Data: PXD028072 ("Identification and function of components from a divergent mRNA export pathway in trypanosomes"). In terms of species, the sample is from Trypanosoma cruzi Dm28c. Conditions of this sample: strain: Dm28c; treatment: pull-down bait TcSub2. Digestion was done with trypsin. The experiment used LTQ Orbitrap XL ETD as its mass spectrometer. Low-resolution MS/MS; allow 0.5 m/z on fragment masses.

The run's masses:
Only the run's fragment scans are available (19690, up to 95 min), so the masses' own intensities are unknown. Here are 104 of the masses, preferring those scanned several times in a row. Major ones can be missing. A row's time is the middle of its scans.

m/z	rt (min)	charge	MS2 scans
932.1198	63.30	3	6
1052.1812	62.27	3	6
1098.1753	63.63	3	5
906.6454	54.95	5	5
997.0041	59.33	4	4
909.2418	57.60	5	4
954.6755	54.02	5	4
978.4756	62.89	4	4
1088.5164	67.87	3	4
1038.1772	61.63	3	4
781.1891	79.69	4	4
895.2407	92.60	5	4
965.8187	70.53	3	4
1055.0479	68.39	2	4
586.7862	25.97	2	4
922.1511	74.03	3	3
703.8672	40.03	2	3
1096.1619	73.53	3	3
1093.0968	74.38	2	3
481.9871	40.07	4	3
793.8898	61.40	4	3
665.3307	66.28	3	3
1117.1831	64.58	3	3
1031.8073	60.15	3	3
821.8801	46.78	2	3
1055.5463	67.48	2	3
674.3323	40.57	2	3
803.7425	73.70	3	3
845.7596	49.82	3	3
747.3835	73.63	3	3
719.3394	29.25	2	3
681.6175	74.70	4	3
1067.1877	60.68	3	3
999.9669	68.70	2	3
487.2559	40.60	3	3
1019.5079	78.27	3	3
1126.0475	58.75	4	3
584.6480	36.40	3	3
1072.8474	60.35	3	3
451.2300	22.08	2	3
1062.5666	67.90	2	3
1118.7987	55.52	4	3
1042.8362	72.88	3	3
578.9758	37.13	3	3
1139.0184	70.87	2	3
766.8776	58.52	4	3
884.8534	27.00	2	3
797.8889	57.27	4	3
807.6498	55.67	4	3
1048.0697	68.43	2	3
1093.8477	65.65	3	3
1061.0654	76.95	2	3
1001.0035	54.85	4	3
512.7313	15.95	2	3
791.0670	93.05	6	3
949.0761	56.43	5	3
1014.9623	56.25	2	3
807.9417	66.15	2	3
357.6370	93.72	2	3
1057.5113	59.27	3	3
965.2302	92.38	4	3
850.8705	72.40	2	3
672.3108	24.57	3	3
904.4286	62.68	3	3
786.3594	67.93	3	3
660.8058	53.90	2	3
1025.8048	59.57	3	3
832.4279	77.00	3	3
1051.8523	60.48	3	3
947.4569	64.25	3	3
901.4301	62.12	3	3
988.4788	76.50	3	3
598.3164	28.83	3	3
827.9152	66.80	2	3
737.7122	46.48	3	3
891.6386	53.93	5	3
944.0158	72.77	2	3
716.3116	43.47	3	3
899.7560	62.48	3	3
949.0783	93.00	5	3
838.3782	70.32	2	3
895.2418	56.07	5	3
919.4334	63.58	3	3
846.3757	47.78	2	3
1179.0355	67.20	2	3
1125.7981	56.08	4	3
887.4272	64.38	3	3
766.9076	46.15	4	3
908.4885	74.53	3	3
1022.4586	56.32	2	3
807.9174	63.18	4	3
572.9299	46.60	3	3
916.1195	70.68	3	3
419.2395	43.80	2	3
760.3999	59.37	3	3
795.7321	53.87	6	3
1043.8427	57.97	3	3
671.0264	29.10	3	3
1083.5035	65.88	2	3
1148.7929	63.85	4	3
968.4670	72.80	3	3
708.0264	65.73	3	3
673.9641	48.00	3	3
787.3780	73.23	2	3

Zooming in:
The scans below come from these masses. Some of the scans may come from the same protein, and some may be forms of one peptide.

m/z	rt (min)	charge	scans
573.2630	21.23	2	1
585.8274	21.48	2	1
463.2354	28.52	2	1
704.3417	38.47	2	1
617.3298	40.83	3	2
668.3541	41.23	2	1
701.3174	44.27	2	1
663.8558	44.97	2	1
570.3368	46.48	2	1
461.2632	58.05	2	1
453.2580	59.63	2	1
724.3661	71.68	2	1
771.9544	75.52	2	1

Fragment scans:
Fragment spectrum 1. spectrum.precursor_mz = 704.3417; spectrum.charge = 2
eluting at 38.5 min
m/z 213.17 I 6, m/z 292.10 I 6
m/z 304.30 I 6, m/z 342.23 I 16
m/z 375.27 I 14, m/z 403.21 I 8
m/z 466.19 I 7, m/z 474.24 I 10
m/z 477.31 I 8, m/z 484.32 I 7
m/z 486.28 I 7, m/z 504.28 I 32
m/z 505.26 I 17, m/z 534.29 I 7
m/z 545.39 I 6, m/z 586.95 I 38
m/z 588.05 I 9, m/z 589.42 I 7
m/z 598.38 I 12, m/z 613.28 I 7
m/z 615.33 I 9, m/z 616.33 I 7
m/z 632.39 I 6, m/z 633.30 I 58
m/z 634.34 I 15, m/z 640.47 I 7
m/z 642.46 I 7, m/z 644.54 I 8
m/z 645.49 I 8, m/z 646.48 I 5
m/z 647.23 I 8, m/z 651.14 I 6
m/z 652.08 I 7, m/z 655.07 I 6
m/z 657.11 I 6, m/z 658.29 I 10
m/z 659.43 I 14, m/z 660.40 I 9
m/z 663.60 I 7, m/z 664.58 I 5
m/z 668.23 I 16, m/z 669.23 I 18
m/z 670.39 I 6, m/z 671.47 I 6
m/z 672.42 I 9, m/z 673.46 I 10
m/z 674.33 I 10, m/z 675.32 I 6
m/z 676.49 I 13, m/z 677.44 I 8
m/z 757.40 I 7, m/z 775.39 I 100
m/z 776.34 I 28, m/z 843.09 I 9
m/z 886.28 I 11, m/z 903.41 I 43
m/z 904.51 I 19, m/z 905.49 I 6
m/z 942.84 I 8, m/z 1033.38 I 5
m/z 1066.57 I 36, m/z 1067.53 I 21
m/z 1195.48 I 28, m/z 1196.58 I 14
Peak identities: 213.17 [b2], 304.30 [y2], 342.23 [b3], 375.27 [y3], 477.31 [a4], 486.28 [y4-18], 504.28 [y4], 505.26 [b4], 598.38 [y10^2], 615.33 [b5-18 or y5-18], 633.30 [y5 or b5], 655.07 [y11^2], 775.39 [y7], 776.34 [y7 M+1], 903.41 [y8], 1033.38 [b9], 1066.57 [y9], 1067.53 [y9 M+1], 1195.48 [y10], 1196.58 [y10 M+1]
Candidate sequences:
  VLEYQAAEEAER | 99%

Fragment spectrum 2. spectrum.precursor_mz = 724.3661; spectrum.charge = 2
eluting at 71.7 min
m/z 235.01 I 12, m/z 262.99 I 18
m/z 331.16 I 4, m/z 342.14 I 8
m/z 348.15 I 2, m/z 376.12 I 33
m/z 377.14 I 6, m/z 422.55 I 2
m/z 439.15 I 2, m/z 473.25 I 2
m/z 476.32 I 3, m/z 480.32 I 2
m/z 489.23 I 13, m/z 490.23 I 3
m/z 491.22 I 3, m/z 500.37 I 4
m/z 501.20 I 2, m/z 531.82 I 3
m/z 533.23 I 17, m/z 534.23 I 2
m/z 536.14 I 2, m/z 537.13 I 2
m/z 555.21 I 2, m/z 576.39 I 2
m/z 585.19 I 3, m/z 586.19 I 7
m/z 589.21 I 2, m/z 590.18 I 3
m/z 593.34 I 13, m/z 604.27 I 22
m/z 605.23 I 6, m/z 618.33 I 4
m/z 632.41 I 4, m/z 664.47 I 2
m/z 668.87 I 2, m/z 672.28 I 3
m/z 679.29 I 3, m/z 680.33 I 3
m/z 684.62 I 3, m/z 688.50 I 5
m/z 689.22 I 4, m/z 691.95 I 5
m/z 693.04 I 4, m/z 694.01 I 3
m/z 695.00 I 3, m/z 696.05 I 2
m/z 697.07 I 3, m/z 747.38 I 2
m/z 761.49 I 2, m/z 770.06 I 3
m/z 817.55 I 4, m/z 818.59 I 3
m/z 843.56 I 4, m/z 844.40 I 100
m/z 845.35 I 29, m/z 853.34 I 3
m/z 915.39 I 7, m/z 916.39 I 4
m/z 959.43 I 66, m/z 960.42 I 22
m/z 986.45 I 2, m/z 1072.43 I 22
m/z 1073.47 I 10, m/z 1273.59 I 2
Peak identities: 235.01 [a2], 262.99 [b2], 348.15 [a3], 376.12 [b3], 377.14 [b3 M+1], 476.32 [y4], 480.32 [y9^2], 489.23 [b4], 490.23 [b4 M+1], 533.23 [y5], 534.23 [y5 M+1], 586.19 [b5-18], 593.34 [y11^2], 604.27 [b5], 605.23 [b5 M+1], 632.41 [y6], 747.38 [y7], 844.40 [y8], 845.35 [y8 M+1], 915.39 [b8], 916.39 [b8 M+1], 959.43 [y9], 960.42 [y9 M+1], 1072.43 [y10], 1073.47 [y10 M+1], 1273.59 [b12]
Candidate sequences:
  DFLLDPDVGGMLR | 99%

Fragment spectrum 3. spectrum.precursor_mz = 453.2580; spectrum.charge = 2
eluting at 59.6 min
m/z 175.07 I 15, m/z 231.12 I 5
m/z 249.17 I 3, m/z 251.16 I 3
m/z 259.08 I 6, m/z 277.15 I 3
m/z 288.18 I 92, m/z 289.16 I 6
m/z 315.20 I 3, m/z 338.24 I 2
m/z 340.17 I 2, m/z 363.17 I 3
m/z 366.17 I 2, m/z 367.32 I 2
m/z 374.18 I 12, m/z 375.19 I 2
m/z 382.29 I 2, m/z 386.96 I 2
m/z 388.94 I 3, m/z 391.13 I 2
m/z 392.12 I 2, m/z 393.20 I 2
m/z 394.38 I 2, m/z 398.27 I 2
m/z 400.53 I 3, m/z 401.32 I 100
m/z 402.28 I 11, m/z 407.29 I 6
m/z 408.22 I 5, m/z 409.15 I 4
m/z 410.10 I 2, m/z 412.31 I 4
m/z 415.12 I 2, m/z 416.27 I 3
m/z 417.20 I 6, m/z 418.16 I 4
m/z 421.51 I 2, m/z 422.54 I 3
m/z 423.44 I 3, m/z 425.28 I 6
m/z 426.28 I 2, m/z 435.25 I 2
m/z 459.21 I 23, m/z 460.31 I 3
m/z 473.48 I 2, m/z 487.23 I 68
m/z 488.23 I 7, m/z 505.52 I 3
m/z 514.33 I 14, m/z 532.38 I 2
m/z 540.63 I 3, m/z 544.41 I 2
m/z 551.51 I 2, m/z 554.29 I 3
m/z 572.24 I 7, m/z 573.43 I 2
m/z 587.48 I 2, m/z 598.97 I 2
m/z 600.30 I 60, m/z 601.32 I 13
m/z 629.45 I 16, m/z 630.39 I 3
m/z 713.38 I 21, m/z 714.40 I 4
Peak identities: 175.07 [y1], 259.08 [b2-18], 277.15 [b2], 288.18 [y2], 374.18 [b3-18], 375.19 [b3-18 M+1], 401.32 [y3], 402.28 [y3 M+1], 487.23 [b4-18], 488.23 [b4-18 M+1], 514.33 [y4], 600.30 [b5-18], 601.32 [b5-18 M+1], 629.45 [y5], 630.39 [y5 M+1], 713.38 [b6-18], 714.40 [b6-18 M+1]
Candidate sequences:
  EFDLLLR | 85%

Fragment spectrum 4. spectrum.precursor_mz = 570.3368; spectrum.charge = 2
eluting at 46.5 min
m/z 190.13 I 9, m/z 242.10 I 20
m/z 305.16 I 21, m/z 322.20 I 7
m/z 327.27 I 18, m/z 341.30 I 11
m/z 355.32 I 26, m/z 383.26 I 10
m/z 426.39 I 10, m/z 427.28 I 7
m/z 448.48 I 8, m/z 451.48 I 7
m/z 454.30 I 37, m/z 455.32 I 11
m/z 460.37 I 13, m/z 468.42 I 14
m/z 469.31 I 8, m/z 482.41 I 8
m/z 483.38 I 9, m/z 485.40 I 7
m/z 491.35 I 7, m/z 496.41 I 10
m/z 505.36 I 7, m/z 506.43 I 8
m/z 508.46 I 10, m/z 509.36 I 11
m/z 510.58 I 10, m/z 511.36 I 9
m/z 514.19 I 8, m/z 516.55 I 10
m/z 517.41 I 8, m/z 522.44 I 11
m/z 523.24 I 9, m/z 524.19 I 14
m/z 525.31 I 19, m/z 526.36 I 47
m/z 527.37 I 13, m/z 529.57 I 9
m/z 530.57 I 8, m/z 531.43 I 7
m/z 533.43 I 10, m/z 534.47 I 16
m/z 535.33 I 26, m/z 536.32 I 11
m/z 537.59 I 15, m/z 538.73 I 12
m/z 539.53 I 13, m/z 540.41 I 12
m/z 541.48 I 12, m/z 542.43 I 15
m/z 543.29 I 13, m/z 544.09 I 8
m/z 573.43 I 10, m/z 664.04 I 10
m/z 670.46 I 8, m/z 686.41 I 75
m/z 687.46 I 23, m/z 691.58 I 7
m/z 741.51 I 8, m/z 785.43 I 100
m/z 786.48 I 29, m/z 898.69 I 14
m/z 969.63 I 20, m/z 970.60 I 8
Peak identities: 242.10 [b3], 327.27 [a4], 355.32 [b4], 426.39 [a5], 454.30 [b5], 455.32 [b5 M+1], 485.40 [y9^2], 573.43 [y5], 686.41 [y6], 687.46 [y6 M+1], 785.43 [y7], 786.48 [y7 M+1], 898.69 [y8], 969.63 [y9], 970.60 [y9 M+1]
Candidate sequences:
  VAAIVLPEAEK | 99%

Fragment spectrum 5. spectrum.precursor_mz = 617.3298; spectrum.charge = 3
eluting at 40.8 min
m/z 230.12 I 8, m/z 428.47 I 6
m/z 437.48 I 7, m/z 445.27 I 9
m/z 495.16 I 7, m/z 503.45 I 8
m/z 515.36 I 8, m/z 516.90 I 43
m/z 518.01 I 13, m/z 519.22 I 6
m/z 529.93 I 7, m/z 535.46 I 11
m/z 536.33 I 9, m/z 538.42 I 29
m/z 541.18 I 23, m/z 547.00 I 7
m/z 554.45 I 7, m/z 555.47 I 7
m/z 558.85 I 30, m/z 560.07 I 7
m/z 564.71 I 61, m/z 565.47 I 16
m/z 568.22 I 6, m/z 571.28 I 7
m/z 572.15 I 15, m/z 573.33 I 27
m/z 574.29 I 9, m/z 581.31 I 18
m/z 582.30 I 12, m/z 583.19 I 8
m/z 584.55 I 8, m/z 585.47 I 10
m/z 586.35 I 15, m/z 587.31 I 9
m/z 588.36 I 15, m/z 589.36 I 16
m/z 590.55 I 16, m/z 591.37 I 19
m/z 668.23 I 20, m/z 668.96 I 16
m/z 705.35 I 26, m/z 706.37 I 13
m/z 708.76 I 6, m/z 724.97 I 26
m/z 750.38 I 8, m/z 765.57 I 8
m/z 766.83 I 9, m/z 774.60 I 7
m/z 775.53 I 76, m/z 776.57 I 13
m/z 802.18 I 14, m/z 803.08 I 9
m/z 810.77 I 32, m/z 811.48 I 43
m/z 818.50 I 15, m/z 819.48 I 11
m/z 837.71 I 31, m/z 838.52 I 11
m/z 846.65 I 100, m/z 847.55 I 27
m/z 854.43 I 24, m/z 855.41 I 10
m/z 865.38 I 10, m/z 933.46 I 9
Peak identities: 230.12 [b3], 515.36 [b6], 516.90 [b10^2], 541.18 [y15^3], 564.71 [y16^3 or b11-18^2], 573.33 [b11^2], 668.23 [y12^2], 705.35 [y7], 706.37 [y7 M+1], 708.76 [b14^2], 724.97 [y13^2], 765.57 [b15^2], 775.53 [y14^2], 810.77 [y15^2], 818.50 [y8], 846.65 [y16^2], 933.46 [y9]
Candidate sequences:
  SAAATLHQHDIGTLLSSK | 99%

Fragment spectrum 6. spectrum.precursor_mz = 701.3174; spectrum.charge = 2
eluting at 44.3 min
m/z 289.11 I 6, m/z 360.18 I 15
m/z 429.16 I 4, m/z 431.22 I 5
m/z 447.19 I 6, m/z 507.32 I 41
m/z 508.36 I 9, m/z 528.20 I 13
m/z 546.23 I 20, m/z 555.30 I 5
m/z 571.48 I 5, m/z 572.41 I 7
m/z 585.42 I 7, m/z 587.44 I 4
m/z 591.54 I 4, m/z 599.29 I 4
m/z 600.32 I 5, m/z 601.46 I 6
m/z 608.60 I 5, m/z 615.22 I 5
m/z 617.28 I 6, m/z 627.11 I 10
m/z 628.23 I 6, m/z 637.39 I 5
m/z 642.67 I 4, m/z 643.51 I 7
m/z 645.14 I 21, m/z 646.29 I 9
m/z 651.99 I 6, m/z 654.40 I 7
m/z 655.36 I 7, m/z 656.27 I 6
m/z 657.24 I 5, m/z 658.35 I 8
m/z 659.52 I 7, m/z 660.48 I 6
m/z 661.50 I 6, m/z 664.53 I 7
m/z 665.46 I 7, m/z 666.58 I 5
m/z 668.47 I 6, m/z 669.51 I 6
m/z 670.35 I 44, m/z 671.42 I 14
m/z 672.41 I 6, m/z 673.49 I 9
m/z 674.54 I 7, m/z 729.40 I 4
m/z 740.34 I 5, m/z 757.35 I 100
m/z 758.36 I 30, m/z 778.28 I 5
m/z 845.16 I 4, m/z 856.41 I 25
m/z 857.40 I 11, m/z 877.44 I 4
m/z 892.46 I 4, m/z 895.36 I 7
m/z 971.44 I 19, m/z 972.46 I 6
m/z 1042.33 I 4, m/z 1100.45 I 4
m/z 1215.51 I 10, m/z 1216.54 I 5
Peak identities: 289.11 [y2], 360.18 [y3], 431.22 [b4], 507.32 [y4], 508.36 [y4 M+1], 528.20 [b5-18], 546.23 [b5], 617.28 [a6], 627.11 [b6-18], 645.14 [b6], 646.29 [b6 M+1], 670.35 [y5], 671.42 [y5 M+1], 740.34 [y6-17], 757.35 [y6], 758.36 [y6 M+1], 856.41 [y7], 857.40 [y7 M+1], 877.44 [b8-18], 895.36 [b8], 971.44 [y8], 972.46 [y8 M+1], 1042.33 [b9], 1100.45 [y9], 1215.51 [y10], 1216.54 [y10 M+1]
Candidate sequences:
  VSDEDVSYFANR | 99%

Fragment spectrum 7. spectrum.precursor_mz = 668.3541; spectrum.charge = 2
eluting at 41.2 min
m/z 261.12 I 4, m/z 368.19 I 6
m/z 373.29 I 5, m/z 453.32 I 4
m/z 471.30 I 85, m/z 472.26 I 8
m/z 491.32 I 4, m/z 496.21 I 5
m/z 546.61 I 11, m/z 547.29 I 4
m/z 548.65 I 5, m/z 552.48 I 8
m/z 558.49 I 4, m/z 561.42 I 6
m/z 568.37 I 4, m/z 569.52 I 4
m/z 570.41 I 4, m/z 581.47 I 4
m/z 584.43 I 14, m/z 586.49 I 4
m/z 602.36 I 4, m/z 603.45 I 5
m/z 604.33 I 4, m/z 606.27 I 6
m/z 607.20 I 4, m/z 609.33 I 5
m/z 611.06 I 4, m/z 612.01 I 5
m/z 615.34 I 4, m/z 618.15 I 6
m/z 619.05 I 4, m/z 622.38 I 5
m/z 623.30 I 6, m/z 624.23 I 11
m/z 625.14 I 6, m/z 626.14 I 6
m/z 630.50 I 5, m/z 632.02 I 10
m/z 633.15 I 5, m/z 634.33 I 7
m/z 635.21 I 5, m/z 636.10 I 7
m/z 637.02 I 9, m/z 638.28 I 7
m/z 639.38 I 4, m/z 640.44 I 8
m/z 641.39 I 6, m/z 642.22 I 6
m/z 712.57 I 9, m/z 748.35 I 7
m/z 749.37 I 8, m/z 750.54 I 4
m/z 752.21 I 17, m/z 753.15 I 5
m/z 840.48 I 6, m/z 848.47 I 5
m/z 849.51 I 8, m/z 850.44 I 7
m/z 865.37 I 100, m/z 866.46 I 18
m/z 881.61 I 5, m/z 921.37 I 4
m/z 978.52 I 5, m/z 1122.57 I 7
Peak identities: 261.12 [y2], 368.19 [b3], 453.32 [y4-18], 471.30 [y4], 472.26 [y4 M+1], 496.21 [b4], 584.43 [y5], 606.27 [b5-18], 624.23 [b5], 625.14 [b5 M+1], 712.57 [y6], 752.21 [b6], 753.15 [b6 M+1], 840.48 [y7], 848.47 [b7-17], 865.37 [b7], 866.46 [b7 M+1]
Candidate sequences:
  (-17.03)-QQQQQQLPINK | 99%

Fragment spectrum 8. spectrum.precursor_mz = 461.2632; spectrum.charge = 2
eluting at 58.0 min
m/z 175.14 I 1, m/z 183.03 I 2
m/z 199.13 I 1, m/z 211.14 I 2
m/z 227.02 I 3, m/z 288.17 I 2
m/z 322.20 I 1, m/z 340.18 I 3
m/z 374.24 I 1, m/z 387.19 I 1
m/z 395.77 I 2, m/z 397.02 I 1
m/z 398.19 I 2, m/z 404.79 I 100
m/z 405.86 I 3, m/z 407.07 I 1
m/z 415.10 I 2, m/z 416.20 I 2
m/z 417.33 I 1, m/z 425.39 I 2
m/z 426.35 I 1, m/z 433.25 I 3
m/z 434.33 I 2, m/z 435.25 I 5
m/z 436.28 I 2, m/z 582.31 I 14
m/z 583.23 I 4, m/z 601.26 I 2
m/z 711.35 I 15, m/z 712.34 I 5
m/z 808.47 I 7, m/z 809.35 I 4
Peak identities: 175.14 [y1], 183.03 [a2], 211.14 [b2], 288.17 [y2], 340.18 [b3], 404.79 [y6^2], 435.25 [y3], 436.28 [y3 M+1], 582.31 [y4], 583.23 [y4 M+1], 711.35 [y5], 712.34 [y5 M+1], 808.47 [y6], 809.35 [y6 M+1]
Candidate sequences:
  LPEFFLR | 99%

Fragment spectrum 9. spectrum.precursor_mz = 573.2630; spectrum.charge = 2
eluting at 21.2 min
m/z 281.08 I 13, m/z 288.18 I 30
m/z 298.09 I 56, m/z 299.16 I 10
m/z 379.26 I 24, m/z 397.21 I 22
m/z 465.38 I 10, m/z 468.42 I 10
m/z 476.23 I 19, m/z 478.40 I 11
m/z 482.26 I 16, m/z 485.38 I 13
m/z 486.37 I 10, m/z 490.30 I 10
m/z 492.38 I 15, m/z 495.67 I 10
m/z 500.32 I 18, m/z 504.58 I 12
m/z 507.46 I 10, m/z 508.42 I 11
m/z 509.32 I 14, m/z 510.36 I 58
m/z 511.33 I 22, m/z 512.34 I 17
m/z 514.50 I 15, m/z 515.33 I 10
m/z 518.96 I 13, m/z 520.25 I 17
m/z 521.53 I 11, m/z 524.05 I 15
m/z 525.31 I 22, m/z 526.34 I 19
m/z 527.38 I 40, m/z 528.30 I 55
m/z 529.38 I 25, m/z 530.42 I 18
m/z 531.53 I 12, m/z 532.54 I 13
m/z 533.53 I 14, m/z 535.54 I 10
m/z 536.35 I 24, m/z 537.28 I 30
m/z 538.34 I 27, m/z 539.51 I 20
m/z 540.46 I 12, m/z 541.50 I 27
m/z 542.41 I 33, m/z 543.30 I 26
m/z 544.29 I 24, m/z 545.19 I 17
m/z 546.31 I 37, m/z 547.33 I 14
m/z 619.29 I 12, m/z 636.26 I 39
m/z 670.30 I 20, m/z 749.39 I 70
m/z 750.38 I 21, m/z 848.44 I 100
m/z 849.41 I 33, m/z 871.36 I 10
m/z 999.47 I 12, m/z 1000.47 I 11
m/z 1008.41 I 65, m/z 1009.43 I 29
Peak identities: 298.09 [b2], 397.21 [b3], 476.23 [y4], 510.36 [b4], 511.33 [b4 M+1], 619.29 [y5-17], 636.26 [y5], 670.30 [b5], 749.39 [y6], 750.38 [y6 M+1], 848.44 [y7], 849.41 [y7 M+1], 871.36 [b7], 999.47 [b8], 1008.41 [y8], 1009.43 [y8 M+1]
Candidate sequences:
  HC(+57.02)VIC(+57.02)SNQK | 99%

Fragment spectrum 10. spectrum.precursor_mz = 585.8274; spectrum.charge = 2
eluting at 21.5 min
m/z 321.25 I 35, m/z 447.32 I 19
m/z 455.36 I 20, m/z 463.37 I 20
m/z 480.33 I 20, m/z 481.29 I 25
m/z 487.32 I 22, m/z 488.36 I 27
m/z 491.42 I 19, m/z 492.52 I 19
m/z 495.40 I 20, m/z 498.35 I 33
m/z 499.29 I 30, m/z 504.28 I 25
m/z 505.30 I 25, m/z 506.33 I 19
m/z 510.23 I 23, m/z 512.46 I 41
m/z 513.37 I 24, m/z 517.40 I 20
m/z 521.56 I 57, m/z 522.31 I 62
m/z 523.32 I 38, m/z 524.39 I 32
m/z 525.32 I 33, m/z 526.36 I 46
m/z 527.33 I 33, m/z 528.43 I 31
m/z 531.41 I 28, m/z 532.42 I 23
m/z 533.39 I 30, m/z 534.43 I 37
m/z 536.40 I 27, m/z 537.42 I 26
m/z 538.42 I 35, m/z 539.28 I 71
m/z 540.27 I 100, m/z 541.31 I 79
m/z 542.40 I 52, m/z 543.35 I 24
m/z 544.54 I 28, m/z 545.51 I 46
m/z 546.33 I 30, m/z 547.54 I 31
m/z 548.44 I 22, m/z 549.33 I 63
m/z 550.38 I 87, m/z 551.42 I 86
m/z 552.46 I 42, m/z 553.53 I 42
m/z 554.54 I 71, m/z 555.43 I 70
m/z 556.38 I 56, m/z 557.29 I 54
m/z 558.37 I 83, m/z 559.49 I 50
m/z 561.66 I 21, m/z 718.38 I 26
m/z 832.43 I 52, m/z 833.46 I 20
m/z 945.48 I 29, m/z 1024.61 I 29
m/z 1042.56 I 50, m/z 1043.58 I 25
Peak identities: 321.25 [b3-18], 488.36 [y4], 536.40 [b5-18], 554.54 [b5], 718.38 [y6], 832.43 [y7], 833.46 [y7 M+1], 945.48 [y8], 1024.61 [b9], 1042.56 [y9], 1043.58 [y9 M+1]
Candidate sequences:
  KPLNTENQVK | 99%

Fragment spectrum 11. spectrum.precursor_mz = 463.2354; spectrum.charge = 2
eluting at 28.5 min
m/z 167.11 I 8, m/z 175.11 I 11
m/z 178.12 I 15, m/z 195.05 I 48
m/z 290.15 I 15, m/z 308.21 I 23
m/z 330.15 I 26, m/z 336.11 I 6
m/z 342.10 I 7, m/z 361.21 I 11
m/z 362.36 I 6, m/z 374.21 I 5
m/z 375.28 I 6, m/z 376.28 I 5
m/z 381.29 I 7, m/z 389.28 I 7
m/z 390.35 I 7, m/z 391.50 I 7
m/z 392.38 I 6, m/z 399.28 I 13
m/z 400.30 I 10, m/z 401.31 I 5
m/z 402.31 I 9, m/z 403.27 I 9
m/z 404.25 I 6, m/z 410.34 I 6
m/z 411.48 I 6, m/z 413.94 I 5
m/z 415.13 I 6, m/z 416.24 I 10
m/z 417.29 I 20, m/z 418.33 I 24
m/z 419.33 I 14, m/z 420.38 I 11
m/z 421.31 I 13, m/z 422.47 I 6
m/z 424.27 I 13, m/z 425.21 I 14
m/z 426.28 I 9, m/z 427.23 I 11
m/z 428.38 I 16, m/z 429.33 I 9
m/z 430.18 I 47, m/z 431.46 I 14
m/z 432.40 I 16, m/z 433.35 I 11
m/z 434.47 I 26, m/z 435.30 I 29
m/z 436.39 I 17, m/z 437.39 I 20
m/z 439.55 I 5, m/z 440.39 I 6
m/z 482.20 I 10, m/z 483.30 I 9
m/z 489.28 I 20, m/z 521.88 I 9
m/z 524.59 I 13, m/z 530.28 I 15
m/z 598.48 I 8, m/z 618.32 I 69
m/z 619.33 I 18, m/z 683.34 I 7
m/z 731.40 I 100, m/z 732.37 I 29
Peak identities: 167.11 [a2], 175.11 [y1], 195.05 [b2], 290.15 [b3-18], 308.21 [b3], 361.21 [y2], 489.28 [y3], 618.32 [y4], 619.33 [y4 M+1], 731.40 [y5], 732.37 [y5 M+1]
Candidate sequences:
  GHLEQWR | 99%

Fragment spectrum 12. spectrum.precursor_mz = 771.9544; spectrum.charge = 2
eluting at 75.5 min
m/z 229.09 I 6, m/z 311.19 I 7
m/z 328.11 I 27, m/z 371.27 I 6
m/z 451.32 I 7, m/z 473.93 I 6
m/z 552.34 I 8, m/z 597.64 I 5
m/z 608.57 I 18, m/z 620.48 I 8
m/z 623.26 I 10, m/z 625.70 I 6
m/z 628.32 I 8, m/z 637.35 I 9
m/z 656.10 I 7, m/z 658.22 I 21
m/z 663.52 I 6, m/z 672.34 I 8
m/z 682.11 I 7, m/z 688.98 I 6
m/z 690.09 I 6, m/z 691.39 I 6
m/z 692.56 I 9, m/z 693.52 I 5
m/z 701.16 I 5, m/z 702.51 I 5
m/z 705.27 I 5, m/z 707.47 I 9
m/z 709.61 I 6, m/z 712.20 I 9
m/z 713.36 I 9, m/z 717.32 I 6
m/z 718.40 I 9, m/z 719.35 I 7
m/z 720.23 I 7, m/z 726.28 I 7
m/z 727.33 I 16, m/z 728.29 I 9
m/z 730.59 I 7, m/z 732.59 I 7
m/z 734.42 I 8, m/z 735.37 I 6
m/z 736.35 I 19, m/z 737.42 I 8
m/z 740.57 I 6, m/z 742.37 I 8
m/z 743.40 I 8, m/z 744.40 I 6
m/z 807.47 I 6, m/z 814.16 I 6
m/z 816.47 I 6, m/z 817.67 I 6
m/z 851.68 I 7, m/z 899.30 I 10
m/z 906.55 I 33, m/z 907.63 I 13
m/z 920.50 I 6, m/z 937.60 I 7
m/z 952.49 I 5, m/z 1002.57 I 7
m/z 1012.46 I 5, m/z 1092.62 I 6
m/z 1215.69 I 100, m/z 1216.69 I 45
Peak identities: 229.09 [b2], 311.19 [b3-17], 328.11 [b3], 451.32 [y3], 552.34 [y4], 608.57 [y11^2], 623.26 [y5], 637.35 [b6], 718.40 [y6-18], 736.35 [y6], 737.42 [y6 M+1], 807.47 [b8], 906.55 [y8], 907.63 [y8 M+1], 920.50 [b9], 1092.62 [b11], 1215.69 [y11], 1216.69 [y11 M+1]
Candidate sequences:
  NNVPIVGLLATYLR | 99%

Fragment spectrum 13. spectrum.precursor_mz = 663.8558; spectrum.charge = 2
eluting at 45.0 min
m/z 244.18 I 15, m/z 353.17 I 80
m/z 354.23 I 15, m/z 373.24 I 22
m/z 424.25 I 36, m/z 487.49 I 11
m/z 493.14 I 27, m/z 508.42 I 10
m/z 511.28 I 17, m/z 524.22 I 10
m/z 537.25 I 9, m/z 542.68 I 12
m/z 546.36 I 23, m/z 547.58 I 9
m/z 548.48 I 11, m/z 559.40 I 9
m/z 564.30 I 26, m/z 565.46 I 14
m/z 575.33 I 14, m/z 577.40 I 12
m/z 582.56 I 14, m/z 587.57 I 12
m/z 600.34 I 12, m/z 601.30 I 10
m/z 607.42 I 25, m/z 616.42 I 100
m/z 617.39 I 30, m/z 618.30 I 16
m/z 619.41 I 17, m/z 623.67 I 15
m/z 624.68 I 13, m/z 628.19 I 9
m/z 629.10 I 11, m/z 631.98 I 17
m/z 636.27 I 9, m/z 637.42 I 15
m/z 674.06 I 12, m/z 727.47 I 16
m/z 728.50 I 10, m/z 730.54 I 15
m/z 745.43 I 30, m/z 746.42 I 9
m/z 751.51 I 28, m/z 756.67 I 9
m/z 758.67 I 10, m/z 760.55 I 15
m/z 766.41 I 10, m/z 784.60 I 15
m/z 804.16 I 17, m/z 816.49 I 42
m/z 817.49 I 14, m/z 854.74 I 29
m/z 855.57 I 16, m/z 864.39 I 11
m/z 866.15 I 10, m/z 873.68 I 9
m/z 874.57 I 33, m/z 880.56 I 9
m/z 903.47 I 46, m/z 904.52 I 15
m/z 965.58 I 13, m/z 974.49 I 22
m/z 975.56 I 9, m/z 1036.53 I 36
Peak identities: 244.18 [y2], 353.17 [b3], 373.24 [y6^2], 424.25 [b4], 511.28 [b5], 564.30 [b6-18], 616.42 [y5], 617.39 [y5 M+1], 727.47 [y6-18], 745.43 [y6], 746.42 [y6 M+1], 816.49 [y7], 817.49 [y7 M+1], 903.47 [y8], 904.52 [y8 M+1], 974.49 [y9], 975.56 [y9 M+1]
Candidate sequences:
  (-17.03)-QLQASAEPFKPK | 99%

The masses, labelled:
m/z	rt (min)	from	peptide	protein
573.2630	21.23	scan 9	HC(+57.02)VIC(+57.02)SNQK	Ribosomal protein S29 (V5BGT2)
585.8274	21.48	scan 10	KPLNTENQVK	CCR4-NOT transcription complex subunit 1 (A0A2V2UZC9)
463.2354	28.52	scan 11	GHLEQWR	Ribosomal protein S29 (V5BGT2)
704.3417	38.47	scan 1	VLEYQAAEEAER	CCR4-NOT transcription complex subunit 1 (A0A2V2UZC9)
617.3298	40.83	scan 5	SAAATLHQHDIGTLLSSK	CCR4-NOT transcription complex subunit 1 (A0A2V2UZC9)
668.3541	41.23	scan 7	(-17.03)-QQQQQQLPINK	CCR4-NOT transcription complex subunit 1 (A0A2V2UZC9)
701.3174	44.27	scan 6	VSDEDVSYFANR	CCR4-NOT transcription complex subunit 1 (A0A2V2UZC9)
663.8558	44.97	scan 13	(-17.03)-QLQASAEPFKPK	CCR4-NOT transcription complex subunit 1 (A0A2V2UZC9)
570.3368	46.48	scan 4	VAAIVLPEAEK	CCR4-NOT transcription complex subunit 1 (A0A2V2UZC9)
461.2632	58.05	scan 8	LPEFFLR	CCR4-NOT transcription complex subunit 1 (A0A2V2UZC9)
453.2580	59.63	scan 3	EFDLLLR	-
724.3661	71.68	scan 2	DFLLDPDVGGMLR	CCR4-NOT transcription complex subunit 1 (A0A2V2UZC9)
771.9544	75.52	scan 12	NNVPIVGLLATYLR	CCR4-NOT transcription complex subunit 1 (A0A2V2UZC9)

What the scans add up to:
- Scans 1, 2, 4, 5, 6, 7, 8, 10, 12 and 13: 10 peptides of CCR4-NOT transcription complex subunit 1 (C4B63_79g36, A0A2V2UZC9). These scans cover residues 476-486, 840-857, 1167-1178, 1209-1220, 1261-1273, 1340-1351, 1413-1426, 1904-1914, 2081-2087 and 2097-2106 of its 2361 residues.
- Scans 9 and 11: 2 peptides of Ribosomal protein S29 (TCDM_13852, V5BGT2). These scans cover residues 2-8 and 21-29 of its 57 residues.